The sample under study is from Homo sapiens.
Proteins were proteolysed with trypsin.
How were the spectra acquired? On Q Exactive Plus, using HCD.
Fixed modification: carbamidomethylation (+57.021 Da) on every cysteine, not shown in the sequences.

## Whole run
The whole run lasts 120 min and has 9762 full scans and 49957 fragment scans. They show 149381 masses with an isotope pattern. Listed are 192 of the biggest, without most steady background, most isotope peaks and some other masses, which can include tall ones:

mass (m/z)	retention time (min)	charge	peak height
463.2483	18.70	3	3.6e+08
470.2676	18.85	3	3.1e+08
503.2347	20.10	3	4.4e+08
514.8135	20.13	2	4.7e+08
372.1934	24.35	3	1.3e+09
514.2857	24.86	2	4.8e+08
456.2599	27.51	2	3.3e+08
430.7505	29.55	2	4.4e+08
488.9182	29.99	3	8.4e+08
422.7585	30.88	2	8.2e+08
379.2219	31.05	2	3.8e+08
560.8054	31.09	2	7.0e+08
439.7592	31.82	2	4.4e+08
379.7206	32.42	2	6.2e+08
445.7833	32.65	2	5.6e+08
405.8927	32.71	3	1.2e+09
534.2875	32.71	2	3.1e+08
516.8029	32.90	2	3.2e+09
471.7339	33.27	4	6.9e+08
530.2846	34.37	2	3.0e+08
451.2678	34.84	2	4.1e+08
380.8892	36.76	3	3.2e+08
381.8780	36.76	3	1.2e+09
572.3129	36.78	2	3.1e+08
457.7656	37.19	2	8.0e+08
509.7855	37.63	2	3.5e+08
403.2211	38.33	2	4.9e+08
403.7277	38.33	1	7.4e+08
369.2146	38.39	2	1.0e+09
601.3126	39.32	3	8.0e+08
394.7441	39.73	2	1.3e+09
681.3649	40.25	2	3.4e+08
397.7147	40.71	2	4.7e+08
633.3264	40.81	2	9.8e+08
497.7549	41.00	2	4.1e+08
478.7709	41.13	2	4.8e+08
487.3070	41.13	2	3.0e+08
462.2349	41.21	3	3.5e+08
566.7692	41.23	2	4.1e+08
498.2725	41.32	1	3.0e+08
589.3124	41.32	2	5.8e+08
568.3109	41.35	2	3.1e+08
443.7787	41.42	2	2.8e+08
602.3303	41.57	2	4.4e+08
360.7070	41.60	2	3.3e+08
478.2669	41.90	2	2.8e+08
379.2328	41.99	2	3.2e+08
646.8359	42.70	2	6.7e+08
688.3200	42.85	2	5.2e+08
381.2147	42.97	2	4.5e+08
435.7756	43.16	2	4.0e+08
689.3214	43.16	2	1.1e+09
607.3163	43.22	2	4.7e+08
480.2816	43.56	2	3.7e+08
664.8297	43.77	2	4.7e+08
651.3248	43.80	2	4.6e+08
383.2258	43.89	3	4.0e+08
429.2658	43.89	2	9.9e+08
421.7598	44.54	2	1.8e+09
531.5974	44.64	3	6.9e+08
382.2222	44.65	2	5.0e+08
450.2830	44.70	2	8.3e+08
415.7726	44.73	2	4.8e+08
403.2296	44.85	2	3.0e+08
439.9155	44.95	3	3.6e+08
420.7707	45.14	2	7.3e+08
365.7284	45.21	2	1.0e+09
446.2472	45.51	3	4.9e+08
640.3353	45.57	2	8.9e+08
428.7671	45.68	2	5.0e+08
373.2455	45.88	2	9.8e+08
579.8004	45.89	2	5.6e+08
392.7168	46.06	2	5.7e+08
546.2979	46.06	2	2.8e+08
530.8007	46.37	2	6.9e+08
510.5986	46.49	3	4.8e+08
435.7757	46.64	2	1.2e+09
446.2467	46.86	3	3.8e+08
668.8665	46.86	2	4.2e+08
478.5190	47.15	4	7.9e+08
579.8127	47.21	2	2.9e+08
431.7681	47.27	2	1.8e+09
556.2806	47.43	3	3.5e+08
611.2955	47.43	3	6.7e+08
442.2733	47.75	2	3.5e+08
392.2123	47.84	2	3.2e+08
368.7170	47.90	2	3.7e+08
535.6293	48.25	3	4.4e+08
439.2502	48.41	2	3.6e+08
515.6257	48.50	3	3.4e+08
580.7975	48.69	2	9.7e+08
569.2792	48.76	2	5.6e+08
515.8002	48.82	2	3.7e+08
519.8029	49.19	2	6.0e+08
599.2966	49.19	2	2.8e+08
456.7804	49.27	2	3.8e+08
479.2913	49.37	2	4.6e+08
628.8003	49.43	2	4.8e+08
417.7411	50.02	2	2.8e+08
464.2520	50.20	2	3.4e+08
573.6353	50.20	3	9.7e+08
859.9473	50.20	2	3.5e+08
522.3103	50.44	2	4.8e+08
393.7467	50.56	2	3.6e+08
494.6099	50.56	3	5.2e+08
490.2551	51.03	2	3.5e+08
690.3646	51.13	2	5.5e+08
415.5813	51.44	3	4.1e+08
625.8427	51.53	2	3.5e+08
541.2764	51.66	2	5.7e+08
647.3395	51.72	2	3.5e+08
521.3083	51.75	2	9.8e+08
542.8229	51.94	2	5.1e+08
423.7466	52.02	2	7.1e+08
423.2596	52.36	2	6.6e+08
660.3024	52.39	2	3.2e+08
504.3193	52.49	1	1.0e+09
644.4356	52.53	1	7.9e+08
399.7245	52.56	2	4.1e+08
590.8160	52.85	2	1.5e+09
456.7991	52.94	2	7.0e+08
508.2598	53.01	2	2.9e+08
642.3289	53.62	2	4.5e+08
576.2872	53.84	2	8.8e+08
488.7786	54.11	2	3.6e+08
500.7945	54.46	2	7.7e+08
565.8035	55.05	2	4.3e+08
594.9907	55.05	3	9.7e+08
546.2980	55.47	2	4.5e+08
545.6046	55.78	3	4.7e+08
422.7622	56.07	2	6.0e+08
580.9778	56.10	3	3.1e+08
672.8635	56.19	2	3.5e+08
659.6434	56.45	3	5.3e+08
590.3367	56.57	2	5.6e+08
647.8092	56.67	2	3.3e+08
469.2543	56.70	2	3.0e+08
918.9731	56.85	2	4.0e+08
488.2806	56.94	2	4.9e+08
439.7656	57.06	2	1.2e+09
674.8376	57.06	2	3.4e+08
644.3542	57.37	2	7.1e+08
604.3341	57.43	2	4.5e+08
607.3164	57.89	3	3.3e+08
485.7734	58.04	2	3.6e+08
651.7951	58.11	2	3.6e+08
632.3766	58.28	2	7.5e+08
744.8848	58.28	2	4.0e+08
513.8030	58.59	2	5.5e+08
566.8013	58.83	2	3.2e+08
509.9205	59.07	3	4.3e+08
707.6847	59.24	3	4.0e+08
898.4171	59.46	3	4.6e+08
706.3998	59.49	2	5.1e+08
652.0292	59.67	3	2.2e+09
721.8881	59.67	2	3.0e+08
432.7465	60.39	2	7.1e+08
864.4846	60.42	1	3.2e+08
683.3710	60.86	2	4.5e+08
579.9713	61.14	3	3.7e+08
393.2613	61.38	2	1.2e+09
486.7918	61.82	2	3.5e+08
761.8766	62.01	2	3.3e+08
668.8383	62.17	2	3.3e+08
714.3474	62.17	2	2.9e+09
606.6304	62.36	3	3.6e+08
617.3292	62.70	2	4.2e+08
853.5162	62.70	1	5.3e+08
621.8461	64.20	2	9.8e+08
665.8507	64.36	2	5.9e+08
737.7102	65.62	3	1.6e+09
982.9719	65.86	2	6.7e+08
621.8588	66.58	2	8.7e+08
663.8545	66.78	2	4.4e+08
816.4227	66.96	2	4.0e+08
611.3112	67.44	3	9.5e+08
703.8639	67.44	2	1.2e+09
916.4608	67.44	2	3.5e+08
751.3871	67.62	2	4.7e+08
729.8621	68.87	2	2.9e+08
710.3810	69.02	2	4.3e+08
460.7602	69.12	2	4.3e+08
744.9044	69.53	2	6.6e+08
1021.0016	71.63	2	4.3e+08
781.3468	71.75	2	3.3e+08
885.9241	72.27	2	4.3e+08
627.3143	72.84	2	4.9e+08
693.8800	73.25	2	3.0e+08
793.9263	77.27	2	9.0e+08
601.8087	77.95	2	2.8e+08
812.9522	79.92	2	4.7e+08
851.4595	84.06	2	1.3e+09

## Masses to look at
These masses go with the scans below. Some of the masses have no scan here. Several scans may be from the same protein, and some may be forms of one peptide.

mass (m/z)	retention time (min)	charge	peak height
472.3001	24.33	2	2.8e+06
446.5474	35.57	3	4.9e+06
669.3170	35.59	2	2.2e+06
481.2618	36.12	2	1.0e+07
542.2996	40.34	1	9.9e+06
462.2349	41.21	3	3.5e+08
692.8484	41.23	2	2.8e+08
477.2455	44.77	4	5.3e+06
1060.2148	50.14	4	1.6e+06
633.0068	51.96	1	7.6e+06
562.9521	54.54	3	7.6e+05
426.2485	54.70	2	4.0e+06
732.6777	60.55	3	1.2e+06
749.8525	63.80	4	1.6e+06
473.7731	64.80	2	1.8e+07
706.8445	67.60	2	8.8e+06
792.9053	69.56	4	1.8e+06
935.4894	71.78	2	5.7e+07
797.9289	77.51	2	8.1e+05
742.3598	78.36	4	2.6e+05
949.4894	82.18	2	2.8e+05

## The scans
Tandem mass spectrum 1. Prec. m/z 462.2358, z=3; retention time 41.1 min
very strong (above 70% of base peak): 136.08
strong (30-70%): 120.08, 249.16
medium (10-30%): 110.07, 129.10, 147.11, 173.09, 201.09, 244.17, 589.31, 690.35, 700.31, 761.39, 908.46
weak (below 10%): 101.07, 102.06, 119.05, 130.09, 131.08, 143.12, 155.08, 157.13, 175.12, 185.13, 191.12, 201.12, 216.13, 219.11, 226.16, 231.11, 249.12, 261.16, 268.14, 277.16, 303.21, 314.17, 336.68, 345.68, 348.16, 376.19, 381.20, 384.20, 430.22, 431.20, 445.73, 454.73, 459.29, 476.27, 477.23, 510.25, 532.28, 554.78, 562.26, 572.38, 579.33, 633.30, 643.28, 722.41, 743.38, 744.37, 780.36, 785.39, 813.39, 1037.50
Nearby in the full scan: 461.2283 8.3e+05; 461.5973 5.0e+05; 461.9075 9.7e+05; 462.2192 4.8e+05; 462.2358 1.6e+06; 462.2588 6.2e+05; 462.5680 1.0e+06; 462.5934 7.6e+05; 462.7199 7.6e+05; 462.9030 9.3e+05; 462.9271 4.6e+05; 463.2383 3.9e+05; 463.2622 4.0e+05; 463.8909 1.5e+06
Interpretation: YLAEFATGNDRK
Certainty: almost certain, 99%
Source protein: 14-3-3 protein epsilon (YWHAE, P62258)
Peaks accounted for: y1 = 147.11; y2 = 303.21; y4 = 532.28; y5 = 589.31; y6 = 690.35; y6^2 = 345.68; y7 = 761.39; y7^2 = 381.20; y8 = 908.46; y8^2 = 454.73; y9 = 1037.50; y10^2 = 554.78; b2 = 277.16; y1-18 = 129.10; y1-17 = 130.09; y6-18^2 = 336.68; y7-18 = 743.38; y8-18^2 = 445.73; y9-18^2 = 510.25; a2 = 249.16; internal-AT-18 = 155.08; internal-LA-28 = 157.13; internal-AT = 173.09; internal-LA = 185.13; internal-FA-28 = 191.12; internal-AE = 201.09; internal-FA = 219.11; internal-LAE = 314.17; internal-AEF = 348.16; imm. E = 102.06; imm. F = 120.08; imm. Y = 136.08

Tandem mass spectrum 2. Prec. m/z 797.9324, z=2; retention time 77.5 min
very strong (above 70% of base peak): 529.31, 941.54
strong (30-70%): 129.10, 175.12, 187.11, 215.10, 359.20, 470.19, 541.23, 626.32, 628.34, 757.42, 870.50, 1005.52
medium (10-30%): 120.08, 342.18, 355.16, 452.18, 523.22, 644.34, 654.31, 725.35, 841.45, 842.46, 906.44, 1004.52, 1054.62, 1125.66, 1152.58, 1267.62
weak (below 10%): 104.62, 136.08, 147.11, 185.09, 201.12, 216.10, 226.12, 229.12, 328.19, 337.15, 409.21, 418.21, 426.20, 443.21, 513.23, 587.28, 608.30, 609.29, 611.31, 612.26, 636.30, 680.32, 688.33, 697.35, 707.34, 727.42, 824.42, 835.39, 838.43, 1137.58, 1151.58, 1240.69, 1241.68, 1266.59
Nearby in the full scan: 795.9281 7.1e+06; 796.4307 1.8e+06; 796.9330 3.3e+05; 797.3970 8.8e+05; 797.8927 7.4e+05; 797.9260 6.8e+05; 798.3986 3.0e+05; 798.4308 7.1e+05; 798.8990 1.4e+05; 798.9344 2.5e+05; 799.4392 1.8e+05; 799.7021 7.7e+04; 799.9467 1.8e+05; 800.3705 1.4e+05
Interpretation: (-17.03)-QDKDAIAILDGIPSR
Certainty: highly likely, 90%
Source protein: Anaphase-promoting complex subunit 7 (ANAPC7, Q9UJX3)
Peaks accounted for: y1 = 175.12; y3 = 359.20; y5 = 529.31; y6 = 644.34; y7 = 757.42; y8 = 870.50; y9 = 941.54; y10 = 1054.62; y11 = 1125.66; y12 = 1240.69; b3 = 355.16; b4 = 470.19; b5 = 541.23; b6 = 654.31; b7 = 725.35; b8 = 838.43; y3-17 = 342.18; b3-18 = 337.15; b4-18 = 452.18; b5-18 = 523.22; b6-18 = 636.30; b7-18 = 707.34; a5 = 513.23; a6 = 626.32; a7 = 697.35; internal-PS = 185.09; internal-LD-28 = 201.12; internal-LD = 229.12

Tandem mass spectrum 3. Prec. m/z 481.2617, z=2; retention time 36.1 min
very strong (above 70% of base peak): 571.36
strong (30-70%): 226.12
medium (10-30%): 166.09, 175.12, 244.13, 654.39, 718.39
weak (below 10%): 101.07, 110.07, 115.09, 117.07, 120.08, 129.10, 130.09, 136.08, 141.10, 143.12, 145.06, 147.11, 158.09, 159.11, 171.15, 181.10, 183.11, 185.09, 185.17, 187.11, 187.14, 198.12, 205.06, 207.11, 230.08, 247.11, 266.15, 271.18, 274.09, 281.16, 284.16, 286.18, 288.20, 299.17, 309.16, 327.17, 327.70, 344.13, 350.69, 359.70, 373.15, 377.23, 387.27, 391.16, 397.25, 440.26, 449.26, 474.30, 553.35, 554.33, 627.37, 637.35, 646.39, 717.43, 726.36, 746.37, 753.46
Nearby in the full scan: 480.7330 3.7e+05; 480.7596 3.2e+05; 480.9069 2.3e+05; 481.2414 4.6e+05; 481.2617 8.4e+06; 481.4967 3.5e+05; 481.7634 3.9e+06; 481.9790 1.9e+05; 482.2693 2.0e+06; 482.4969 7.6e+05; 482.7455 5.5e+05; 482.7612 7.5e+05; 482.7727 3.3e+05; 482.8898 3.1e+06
Interpretation: GSVM(+15.99)PSVIR
Certainty: almost certain, 99%
Source protein: Condensin-2 complex subunit D3 (NCAPD3, P42695)
Peaks accounted for: y1 = 175.12; y2 = 288.20; y3 = 387.27; y4 = 474.30; y5 = 571.36; y5^2 = 286.18; y6 = 718.39; y6^2 = 359.70; b2 = 145.06; b3 = 244.13; b4 = 391.16; y1-17 = 158.09; y2-17 = 271.18; y5-18 = 553.35; y5-17 = 554.33; y6-64 = 654.39; y6-64^2 = 327.70; y6-18^2 = 350.69; y7-64 = 753.46; b3-18 = 226.12; b4-64 = 327.17; b4-18 = 373.15; a2 = 117.07; parent-64^2 = 449.26; internal-SV-28 = 159.11; internal-PS = 185.09; internal-SV = 187.11; internal-VM(+15.99) = 247.11; internal-PSV-18 = 266.15; internal-PSV = 284.16; internal-PSVI = 397.25

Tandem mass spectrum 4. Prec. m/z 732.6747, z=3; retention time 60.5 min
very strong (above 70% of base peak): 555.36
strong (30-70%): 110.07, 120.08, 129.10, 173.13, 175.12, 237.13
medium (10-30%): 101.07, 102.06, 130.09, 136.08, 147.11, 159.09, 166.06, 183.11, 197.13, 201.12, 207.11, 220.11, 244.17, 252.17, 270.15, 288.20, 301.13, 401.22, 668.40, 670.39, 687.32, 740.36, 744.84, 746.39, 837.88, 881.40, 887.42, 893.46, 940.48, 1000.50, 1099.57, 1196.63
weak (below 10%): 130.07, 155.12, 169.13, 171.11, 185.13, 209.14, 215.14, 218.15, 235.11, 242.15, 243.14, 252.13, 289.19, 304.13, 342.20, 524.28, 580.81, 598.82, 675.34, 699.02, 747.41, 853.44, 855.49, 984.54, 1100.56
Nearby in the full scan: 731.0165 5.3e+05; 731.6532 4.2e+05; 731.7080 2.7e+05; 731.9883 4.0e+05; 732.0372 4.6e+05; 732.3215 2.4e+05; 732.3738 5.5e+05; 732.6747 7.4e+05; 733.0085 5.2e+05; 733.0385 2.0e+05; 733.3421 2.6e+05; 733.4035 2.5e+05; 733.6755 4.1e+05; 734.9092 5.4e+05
Interpretation: LSSFSWDNCDEGKDPAVIR
Certainty: almost certain, 99%
Source protein: Ganglioside GM2 activator (GM2A, P17900)
Peaks accounted for: y1 = 175.12; y2 = 288.20; y5 = 555.36; y6 = 670.39; y8 = 855.49; y9 = 984.54; y10 = 1099.57; y12^2 = 687.32; y13^2 = 744.84; y14^2 = 837.88; y15^2 = 881.40; b2 = 201.12; b2-18 = 183.11; b3-18 = 270.15; a2 = 173.13; imm. E = 102.06; imm. F = 120.08; imm. W = 159.09

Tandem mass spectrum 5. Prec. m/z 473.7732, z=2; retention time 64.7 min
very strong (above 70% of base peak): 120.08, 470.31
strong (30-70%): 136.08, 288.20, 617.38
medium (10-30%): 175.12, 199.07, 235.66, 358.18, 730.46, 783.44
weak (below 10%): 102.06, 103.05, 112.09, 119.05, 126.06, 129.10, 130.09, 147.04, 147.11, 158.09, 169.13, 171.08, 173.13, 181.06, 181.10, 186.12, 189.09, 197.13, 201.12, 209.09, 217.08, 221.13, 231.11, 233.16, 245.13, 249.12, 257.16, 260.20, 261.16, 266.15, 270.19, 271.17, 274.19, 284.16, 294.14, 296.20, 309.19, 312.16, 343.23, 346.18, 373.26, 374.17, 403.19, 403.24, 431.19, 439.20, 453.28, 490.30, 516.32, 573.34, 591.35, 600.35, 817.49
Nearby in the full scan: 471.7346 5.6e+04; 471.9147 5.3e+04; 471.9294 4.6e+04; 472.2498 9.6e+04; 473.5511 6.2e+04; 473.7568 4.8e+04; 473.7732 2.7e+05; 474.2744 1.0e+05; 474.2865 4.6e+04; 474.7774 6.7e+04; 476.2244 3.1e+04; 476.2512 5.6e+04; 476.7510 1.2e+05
Interpretation: ESIFPVVR
Certainty: almost certain, 99%
Source protein: Condensin-2 complex subunit D3 (NCAPD3, P42695)
Peaks accounted for: y1 = 175.12; y2 = 274.19; y3 = 373.26; y4 = 470.31; y4^2 = 235.66; y5 = 617.38; y5^2 = 309.19; y6 = 730.46; y7 = 817.49; b2 = 217.08; y1-17 = 158.09; y2-17 = 257.16; y4-17 = 453.28; y5-17 = 600.35; b2-18 = 199.07; b3-18 = 312.16; a1 = 102.06; a2 = 189.09; internal-PV-28 = 169.13; internal-SI-28 = 173.13; internal-PV = 197.13; internal-SI = 201.12; internal-IF-28 = 233.16; internal-FP = 245.13; internal-IF = 261.16; internal-PVV = 296.20; imm. R-17 = 112.09; imm. F = 120.08

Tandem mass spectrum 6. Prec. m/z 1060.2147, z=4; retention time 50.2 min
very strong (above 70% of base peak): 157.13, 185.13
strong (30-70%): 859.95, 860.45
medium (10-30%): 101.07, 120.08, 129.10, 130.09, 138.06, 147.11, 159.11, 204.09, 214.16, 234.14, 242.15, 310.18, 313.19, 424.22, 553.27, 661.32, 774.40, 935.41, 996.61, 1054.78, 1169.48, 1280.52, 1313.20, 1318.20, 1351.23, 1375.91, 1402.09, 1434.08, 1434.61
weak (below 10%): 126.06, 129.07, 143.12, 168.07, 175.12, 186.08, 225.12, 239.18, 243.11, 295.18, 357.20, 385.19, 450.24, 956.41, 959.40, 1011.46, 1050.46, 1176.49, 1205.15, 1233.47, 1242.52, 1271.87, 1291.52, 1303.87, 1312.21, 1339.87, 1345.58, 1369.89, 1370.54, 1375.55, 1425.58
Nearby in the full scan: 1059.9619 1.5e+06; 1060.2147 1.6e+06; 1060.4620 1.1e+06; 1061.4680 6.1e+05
Interpretation: unidentified

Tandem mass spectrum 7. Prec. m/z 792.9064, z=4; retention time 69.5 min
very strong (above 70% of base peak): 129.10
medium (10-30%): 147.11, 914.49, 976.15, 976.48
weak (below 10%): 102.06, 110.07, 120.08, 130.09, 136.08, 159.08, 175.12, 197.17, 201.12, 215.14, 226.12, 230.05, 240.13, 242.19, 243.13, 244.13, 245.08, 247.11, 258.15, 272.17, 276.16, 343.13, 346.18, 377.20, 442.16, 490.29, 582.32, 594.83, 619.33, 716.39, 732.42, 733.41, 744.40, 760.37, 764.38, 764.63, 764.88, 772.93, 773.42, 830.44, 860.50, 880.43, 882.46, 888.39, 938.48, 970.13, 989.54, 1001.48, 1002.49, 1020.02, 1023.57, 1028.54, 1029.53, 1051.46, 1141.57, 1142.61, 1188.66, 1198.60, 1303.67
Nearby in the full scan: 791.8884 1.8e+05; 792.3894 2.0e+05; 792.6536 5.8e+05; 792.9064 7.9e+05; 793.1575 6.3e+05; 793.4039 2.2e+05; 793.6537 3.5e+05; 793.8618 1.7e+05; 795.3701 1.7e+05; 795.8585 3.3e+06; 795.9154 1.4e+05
Interpretation: no confident match

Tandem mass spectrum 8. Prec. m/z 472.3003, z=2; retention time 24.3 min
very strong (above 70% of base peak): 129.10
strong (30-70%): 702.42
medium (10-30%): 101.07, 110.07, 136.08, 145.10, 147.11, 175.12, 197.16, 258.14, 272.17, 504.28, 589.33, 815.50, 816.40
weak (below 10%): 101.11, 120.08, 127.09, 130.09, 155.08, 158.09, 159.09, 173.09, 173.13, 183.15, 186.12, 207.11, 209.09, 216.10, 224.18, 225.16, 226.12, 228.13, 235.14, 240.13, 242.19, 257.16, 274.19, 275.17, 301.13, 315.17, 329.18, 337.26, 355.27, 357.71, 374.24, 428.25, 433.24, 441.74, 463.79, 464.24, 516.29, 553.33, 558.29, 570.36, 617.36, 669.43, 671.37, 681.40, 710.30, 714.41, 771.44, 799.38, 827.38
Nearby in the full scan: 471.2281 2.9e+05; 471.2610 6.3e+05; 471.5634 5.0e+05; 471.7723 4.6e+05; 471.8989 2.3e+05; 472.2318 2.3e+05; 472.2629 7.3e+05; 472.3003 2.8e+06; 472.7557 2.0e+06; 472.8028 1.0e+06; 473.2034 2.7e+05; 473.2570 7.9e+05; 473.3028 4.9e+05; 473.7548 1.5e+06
Interpretation: KLISQVQK
Certainty: almost certain, 99%
Source protein: Condensin-2 complex subunit D3 (NCAPD3, P42695)
Peaks accounted for: y1 = 147.11; y2 = 275.17; y3 = 374.24; y5 = 589.33; y6 = 702.42; y7 = 815.50; b2 = 242.19; b3 = 355.27; b5 = 570.36; b6 = 669.43; y1-18 = 129.10; y1-17 = 130.09; y2-18 = 257.16; y2-17 = 258.14; b2-18 = 224.18; b2-17 = 225.16; b3-18 = 337.26; b5-17 = 553.33; a1 = 101.11; parent-17^2 = 463.79; internal-SQV = 315.17; internal-ISQ = 329.18; internal-ISQV = 428.25; imm. Q = 101.07

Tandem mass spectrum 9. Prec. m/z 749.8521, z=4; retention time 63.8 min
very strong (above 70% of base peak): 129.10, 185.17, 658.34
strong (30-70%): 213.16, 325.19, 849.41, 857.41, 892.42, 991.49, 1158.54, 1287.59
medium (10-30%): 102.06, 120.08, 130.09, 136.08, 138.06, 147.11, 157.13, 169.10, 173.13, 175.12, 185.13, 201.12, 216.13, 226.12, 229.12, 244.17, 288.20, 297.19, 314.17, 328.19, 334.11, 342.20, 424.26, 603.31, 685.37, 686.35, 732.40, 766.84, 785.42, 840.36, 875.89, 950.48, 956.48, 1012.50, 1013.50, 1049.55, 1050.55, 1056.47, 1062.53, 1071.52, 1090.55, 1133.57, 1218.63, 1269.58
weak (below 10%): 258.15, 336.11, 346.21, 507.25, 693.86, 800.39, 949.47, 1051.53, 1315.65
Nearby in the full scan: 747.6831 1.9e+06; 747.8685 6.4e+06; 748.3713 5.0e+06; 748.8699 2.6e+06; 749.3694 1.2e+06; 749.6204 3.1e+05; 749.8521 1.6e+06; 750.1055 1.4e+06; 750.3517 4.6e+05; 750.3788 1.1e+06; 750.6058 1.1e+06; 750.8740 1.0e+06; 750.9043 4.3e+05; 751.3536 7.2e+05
Interpretation: SKPDKDLLM(+31.99)EEDDMALANVVM(+15.99)QEAQK
Certainty: less likely, 25%
Could also be: SKPDKDLLMEEDDM(+31.99)ALANVVM(+15.99)QEAQK - less likely, 15%
Too few site-determining ions to place the modification firmly.
Source protein: Condensin-2 complex subunit D3 (NCAPD3, P42695), if the peptide is right
Fragments explained for the leading candidate: y1 = 147.11; y3 = 346.21; y5 = 603.31; y7 = 849.41; y9 = 1062.53; y10 = 1133.57; b2 = 216.13; b14^2 = 840.36; b15^2 = 875.89; y1-18 = 129.10; y1-17 = 130.09; y2-17 = 258.15; y6-64 = 686.35; y7-64 = 785.42; imm. E = 102.06

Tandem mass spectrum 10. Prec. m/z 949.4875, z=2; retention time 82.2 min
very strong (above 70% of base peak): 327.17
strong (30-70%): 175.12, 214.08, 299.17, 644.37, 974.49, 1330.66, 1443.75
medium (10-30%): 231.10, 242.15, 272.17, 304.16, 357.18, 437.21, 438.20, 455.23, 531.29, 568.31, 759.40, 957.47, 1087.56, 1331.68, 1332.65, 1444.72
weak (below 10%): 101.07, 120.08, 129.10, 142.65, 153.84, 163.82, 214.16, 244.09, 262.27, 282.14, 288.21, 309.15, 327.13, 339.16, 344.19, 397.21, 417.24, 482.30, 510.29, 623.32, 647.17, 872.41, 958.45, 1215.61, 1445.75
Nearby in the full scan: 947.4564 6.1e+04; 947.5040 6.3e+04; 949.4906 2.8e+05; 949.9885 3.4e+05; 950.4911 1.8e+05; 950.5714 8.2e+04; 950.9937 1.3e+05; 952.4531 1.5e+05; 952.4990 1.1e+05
Interpretation: (+27.99)-ANLQIDQINTDLNLER
Certainty: more likely than not, 80%
Source protein: Myosin-9 (MYH9, P35579), if the peptide is right
Peaks accounted for: y1 = 175.12; y2 = 304.16; y3 = 417.24; y4 = 531.29; y5 = 644.37; y6 = 759.40; y8 = 974.49; y9 = 1087.56; y11 = 1330.66; y12 = 1443.75; b2 = 214.08; b3 = 327.17; b4 = 455.23; b5 = 568.31; y8-17 = 957.47; b3-18 = 309.15; b4-18 = 437.21; b4-17 = 438.20; a3 = 299.17; internal-LQ-28 = 214.16; internal-LQ = 242.15; internal-DQ = 244.09; internal-QID = 357.18; imm. Q = 101.07

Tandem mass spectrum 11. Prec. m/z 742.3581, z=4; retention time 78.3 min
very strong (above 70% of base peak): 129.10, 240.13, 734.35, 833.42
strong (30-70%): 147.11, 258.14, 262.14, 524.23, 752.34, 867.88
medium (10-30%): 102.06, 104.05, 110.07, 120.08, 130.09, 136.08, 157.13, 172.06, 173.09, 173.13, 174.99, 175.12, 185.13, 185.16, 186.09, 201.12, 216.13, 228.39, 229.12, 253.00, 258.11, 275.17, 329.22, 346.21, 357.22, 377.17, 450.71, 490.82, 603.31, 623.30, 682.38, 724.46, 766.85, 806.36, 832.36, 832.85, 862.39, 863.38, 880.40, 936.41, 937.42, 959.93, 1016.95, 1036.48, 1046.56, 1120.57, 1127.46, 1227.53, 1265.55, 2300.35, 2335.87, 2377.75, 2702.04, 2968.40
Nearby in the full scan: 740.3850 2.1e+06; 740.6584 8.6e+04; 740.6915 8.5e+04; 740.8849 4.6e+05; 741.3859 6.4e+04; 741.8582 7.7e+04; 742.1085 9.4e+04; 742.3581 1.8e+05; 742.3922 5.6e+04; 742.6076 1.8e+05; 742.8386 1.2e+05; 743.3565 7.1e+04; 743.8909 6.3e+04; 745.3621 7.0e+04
Interpretation: SKPDKDLLM(+15.99)EEDDMALANVVMQEAQK picked at isotope +2
Certainty: highly likely, 85%
Source protein: Condensin-2 complex subunit D3 (NCAPD3, P42695)
Peaks accounted for: y1 = 147.11; y2 = 275.17; y3 = 346.21; y5 = 603.31; y6 = 734.35; y7 = 833.42; b2 = 216.13; b13^2 = 766.85; b14^2 = 832.36; b15^2 = 867.88; b17^2 = 959.93; b18^2 = 1016.95; y1-18 = 129.10; y1-17 = 130.09; y2-17 = 258.14; internal-PDKDLL = 682.38; imm. E = 102.06; imm. M = 104.05

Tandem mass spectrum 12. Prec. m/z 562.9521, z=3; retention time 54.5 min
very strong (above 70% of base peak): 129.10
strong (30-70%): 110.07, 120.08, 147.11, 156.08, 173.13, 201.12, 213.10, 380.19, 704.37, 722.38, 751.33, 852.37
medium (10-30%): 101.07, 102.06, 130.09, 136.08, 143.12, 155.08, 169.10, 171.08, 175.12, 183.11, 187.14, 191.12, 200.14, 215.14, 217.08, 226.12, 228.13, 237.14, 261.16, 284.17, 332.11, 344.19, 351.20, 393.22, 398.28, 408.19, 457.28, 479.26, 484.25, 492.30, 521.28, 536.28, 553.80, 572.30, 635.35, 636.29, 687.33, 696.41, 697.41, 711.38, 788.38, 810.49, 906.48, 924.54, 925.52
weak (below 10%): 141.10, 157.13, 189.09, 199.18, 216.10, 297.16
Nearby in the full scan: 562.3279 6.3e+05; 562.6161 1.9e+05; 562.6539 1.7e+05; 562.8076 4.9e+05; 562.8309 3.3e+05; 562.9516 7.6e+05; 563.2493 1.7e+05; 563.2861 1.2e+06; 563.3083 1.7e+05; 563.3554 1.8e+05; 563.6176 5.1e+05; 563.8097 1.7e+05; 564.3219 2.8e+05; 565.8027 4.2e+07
Interpretation: LEHVGVSLTDDLM(+15.99)NK
Certainty: almost certain, 99%
Source protein: FAST kinase domain-containing protein 5, mitochondrial (FASTKD5, Q7L8L6)
Peaks accounted for: y1 = 147.11; y2 = 261.16; y3 = 408.19; y4 = 521.28; y6 = 751.33; y7 = 852.37; b3 = 380.19; b4 = 479.26; b5 = 536.28; b6 = 635.35; b7 = 722.38; y1-18 = 129.10; y1-17 = 130.09; y3-64 = 344.19; y5-64 = 572.30; y6-64 = 687.33; y7-64 = 788.38; b7-18 = 704.37; a2 = 215.14; internal-TDD = 332.11; internal-HVGV = 393.22; imm. E = 102.06; imm. H = 110.07

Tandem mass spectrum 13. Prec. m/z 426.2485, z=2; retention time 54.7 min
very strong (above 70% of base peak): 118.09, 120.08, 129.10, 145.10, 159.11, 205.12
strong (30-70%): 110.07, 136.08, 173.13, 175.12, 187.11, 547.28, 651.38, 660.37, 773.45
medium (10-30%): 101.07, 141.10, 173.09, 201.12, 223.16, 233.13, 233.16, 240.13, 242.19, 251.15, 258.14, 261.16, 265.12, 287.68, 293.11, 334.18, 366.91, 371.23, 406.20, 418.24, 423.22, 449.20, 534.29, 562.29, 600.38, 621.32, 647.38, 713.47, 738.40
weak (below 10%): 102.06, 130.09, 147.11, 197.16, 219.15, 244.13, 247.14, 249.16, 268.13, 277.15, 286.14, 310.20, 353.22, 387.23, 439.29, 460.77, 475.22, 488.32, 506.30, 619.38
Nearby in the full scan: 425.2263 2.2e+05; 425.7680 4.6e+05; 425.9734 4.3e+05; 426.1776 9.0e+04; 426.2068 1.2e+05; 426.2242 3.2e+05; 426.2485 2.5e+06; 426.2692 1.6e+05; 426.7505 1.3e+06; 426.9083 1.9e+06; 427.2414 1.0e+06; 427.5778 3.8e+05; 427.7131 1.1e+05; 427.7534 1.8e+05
Interpretation: LKEYLSV
Certainty: almost certain, 99%
Source protein: BRCA2 and CDKN1A-interacting protein (BCCIP, Q9P287)
Peaks accounted for: y1 = 118.09; y2 = 205.12; y6 = 738.40; b2 = 242.19; b3 = 371.23; b4 = 534.29; b5 = 647.38; y2-18 = 187.11; b3-18 = 353.22; a4 = 506.30; a5 = 619.38; internal-EYL = 406.20; imm. E = 102.06; imm. Y = 136.08

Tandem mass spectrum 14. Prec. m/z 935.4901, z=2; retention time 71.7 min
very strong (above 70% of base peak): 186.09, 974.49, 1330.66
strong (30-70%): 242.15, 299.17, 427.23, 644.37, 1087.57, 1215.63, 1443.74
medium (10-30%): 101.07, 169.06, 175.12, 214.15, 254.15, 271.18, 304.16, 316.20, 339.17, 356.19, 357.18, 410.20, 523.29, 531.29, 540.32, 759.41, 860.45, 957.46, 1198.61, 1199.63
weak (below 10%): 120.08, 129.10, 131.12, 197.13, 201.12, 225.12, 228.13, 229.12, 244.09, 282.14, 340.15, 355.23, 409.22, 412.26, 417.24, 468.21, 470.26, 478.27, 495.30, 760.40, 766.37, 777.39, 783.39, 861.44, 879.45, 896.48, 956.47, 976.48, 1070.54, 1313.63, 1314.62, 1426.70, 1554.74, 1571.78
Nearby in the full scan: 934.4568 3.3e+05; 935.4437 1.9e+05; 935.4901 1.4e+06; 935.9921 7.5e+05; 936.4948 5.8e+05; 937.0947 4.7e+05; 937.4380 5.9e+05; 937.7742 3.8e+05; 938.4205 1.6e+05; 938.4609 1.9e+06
Interpretation: ANLQIDQINTDLNLER
Certainty: almost certain, 99%
Source protein: Myosin-9 (MYH9, P35579)
Peaks accounted for: y1 = 175.12; y2 = 304.16; y3 = 417.24; y4 = 531.29; y5 = 644.37; y6 = 759.41; y7 = 860.45; y8 = 974.49; y9 = 1087.57; y10 = 1215.63; y11 = 1330.66; y12 = 1443.74; b2 = 186.09; b3 = 299.17; b4 = 427.23; b5 = 540.32; b8 = 896.48; y8-18 = 956.47; y9-17 = 1070.54; y10-17 = 1198.61; y11-17 = 1313.63; y13-18^2 = 777.39; b2-17 = 169.06; b3-17 = 282.14; b4-18 = 409.22; b4-17 = 410.20; b5-17 = 523.29; b7-17 = 766.37; b8-17 = 879.45; a3 = 271.18; internal-ID-28 = 201.12; internal-LQ-28 = 214.15; internal-NL = 228.13; internal-ID = 229.12; internal-LQ = 242.15; internal-DQ = 244.09; internal-LQI = 355.23; internal-NLQ = 356.19; internal-QID = 357.18; internal-LQID = 470.26; imm. Q = 101.07

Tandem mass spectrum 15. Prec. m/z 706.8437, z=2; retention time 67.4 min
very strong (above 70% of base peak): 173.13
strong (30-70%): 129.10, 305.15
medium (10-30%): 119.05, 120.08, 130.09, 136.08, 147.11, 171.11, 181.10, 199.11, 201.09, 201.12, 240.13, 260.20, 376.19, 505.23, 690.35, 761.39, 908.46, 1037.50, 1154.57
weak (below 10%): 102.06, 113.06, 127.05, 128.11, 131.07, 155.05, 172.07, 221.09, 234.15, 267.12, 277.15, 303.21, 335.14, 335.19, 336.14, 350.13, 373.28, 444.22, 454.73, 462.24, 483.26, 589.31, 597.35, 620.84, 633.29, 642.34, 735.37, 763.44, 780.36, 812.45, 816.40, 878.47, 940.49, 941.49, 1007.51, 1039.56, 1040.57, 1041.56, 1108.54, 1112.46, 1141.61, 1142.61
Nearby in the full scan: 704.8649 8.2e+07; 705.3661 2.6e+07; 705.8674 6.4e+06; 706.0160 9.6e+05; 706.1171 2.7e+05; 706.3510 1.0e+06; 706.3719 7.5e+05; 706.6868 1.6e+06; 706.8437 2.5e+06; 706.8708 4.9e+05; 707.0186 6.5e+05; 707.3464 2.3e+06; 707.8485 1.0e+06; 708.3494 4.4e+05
Against scan 1, the neutral mass is about 27.99 Da heavier. The peaks in common include scan 1's y1, y2, y5, y6, y7, y8, y8^2 and y9. Shifted by that mass: scan 1's b2 to 305.15.
Interpretation: (+27.99)-YLAEFATGNDRK
Certainty: highly likely, 85%
Source protein: 14-3-3 protein epsilon (YWHAE, P62258)
Peaks accounted for: y1 = 147.11; y2 = 303.21; y5 = 589.31; y6 = 690.35; y7 = 761.39; y8 = 908.46; y8^2 = 454.73; y9 = 1037.50; y10 = 1108.54; b2 = 305.15; b3 = 376.19; b4 = 505.23; y1-18 = 129.10; y1-17 = 130.09; a2 = 277.15; imm. E = 102.06; imm. F = 120.08; imm. Y = 136.08

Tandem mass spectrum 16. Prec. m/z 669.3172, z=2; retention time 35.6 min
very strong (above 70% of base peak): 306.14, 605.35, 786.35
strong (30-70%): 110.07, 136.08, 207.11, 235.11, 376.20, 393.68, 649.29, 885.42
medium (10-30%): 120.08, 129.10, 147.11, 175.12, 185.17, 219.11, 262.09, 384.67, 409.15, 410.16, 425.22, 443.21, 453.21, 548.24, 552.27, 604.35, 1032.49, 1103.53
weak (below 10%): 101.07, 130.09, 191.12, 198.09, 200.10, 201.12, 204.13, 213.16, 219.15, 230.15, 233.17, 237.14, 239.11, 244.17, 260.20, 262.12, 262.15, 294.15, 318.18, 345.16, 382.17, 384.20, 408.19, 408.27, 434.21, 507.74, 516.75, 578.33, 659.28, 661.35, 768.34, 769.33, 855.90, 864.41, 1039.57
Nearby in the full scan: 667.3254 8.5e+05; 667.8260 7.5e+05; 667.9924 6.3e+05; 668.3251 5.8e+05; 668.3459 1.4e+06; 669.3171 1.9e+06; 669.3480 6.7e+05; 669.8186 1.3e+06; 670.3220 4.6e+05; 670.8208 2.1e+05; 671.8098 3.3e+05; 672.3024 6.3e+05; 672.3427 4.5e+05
Interpretation: AYAFVHTGDNSR
Certainty: almost certain, 99%
Source protein: Anaphase-promoting complex subunit 7 (ANAPC7, Q9UJX3)
Peaks accounted for: y1 = 175.12; y2 = 262.15; y3 = 376.20; y5 = 548.24; y6 = 649.29; y7 = 786.35; y7^2 = 393.68; y8 = 885.42; y8^2 = 443.21; y9 = 1032.49; y9^2 = 516.75; y10 = 1103.53; b2 = 235.11; b3 = 306.14; b4 = 453.21; y7-18 = 768.34; y7-18^2 = 384.67; y8-18^2 = 434.21; y9-18^2 = 507.74; a2 = 207.11; a4 = 425.22; internal-AF-28 = 191.12; internal-AF = 219.11; internal-VH = 237.14; internal-HT = 239.11; internal-AFV = 318.18; internal-YAF = 382.17; internal-FVH = 384.20; imm. H = 110.07; imm. F = 120.08; imm. Y = 136.08

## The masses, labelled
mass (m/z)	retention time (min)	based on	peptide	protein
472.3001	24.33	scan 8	KLISQVQK	NCAPD3
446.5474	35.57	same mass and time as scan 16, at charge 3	AYAFVHTGDNSR	ANAPC7
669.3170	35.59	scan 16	AYAFVHTGDNSR	ANAPC7
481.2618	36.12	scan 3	GSVM(+15.99)PSVIR	NCAPD3
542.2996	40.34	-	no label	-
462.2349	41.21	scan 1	YLAEFATGNDRK	YWHAE
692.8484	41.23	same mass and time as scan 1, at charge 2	YLAEFATGNDRK	YWHAE
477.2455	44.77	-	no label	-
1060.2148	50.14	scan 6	no label	-
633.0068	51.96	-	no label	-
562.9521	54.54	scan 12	LEHVGVSLTDDLM(+15.99)NK	FASTKD5
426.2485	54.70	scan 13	LKEYLSV	BCCIP
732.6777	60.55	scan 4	LSSFSWDNCDEGKDPAVIR	GM2A
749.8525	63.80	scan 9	SKPDKDLLM(+31.99)EEDDMALANVVM(+15.99)QEAQK (only a guess)	NCAPD3, if the peptide is right
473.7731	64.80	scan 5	ESIFPVVR	NCAPD3
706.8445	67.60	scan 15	(+27.99)-YLAEFATGNDRK	YWHAE
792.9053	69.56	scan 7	no label	-
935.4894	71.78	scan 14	ANLQIDQINTDLNLER	MYH9
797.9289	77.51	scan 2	(-17.03)-QDKDAIAILDGIPSR	ANAPC7
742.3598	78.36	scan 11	SKPDKDLLM(+15.99)EEDDMALANVVMQEAQK picked at isotope +2	NCAPD3
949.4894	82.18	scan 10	(+27.99)-ANLQIDQINTDLNLER (uncertain)	MYH9, if the peptide is right

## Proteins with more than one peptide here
- Scans 2 and 16: 2 peptides of Anaphase-promoting complex subunit 7 (ANAPC7, Q9UJX3). These scans cover residues 117-131 and 208-219 of its 565 residues.
- Scans 3, 5, 8 and 11: 4 peptides of Condensin-2 complex subunit D3 (NCAPD3, P42695). These scans cover residues 347-354, 912-920 and 1161-1194 of its 1498 residues. Scan 9 may belong here too.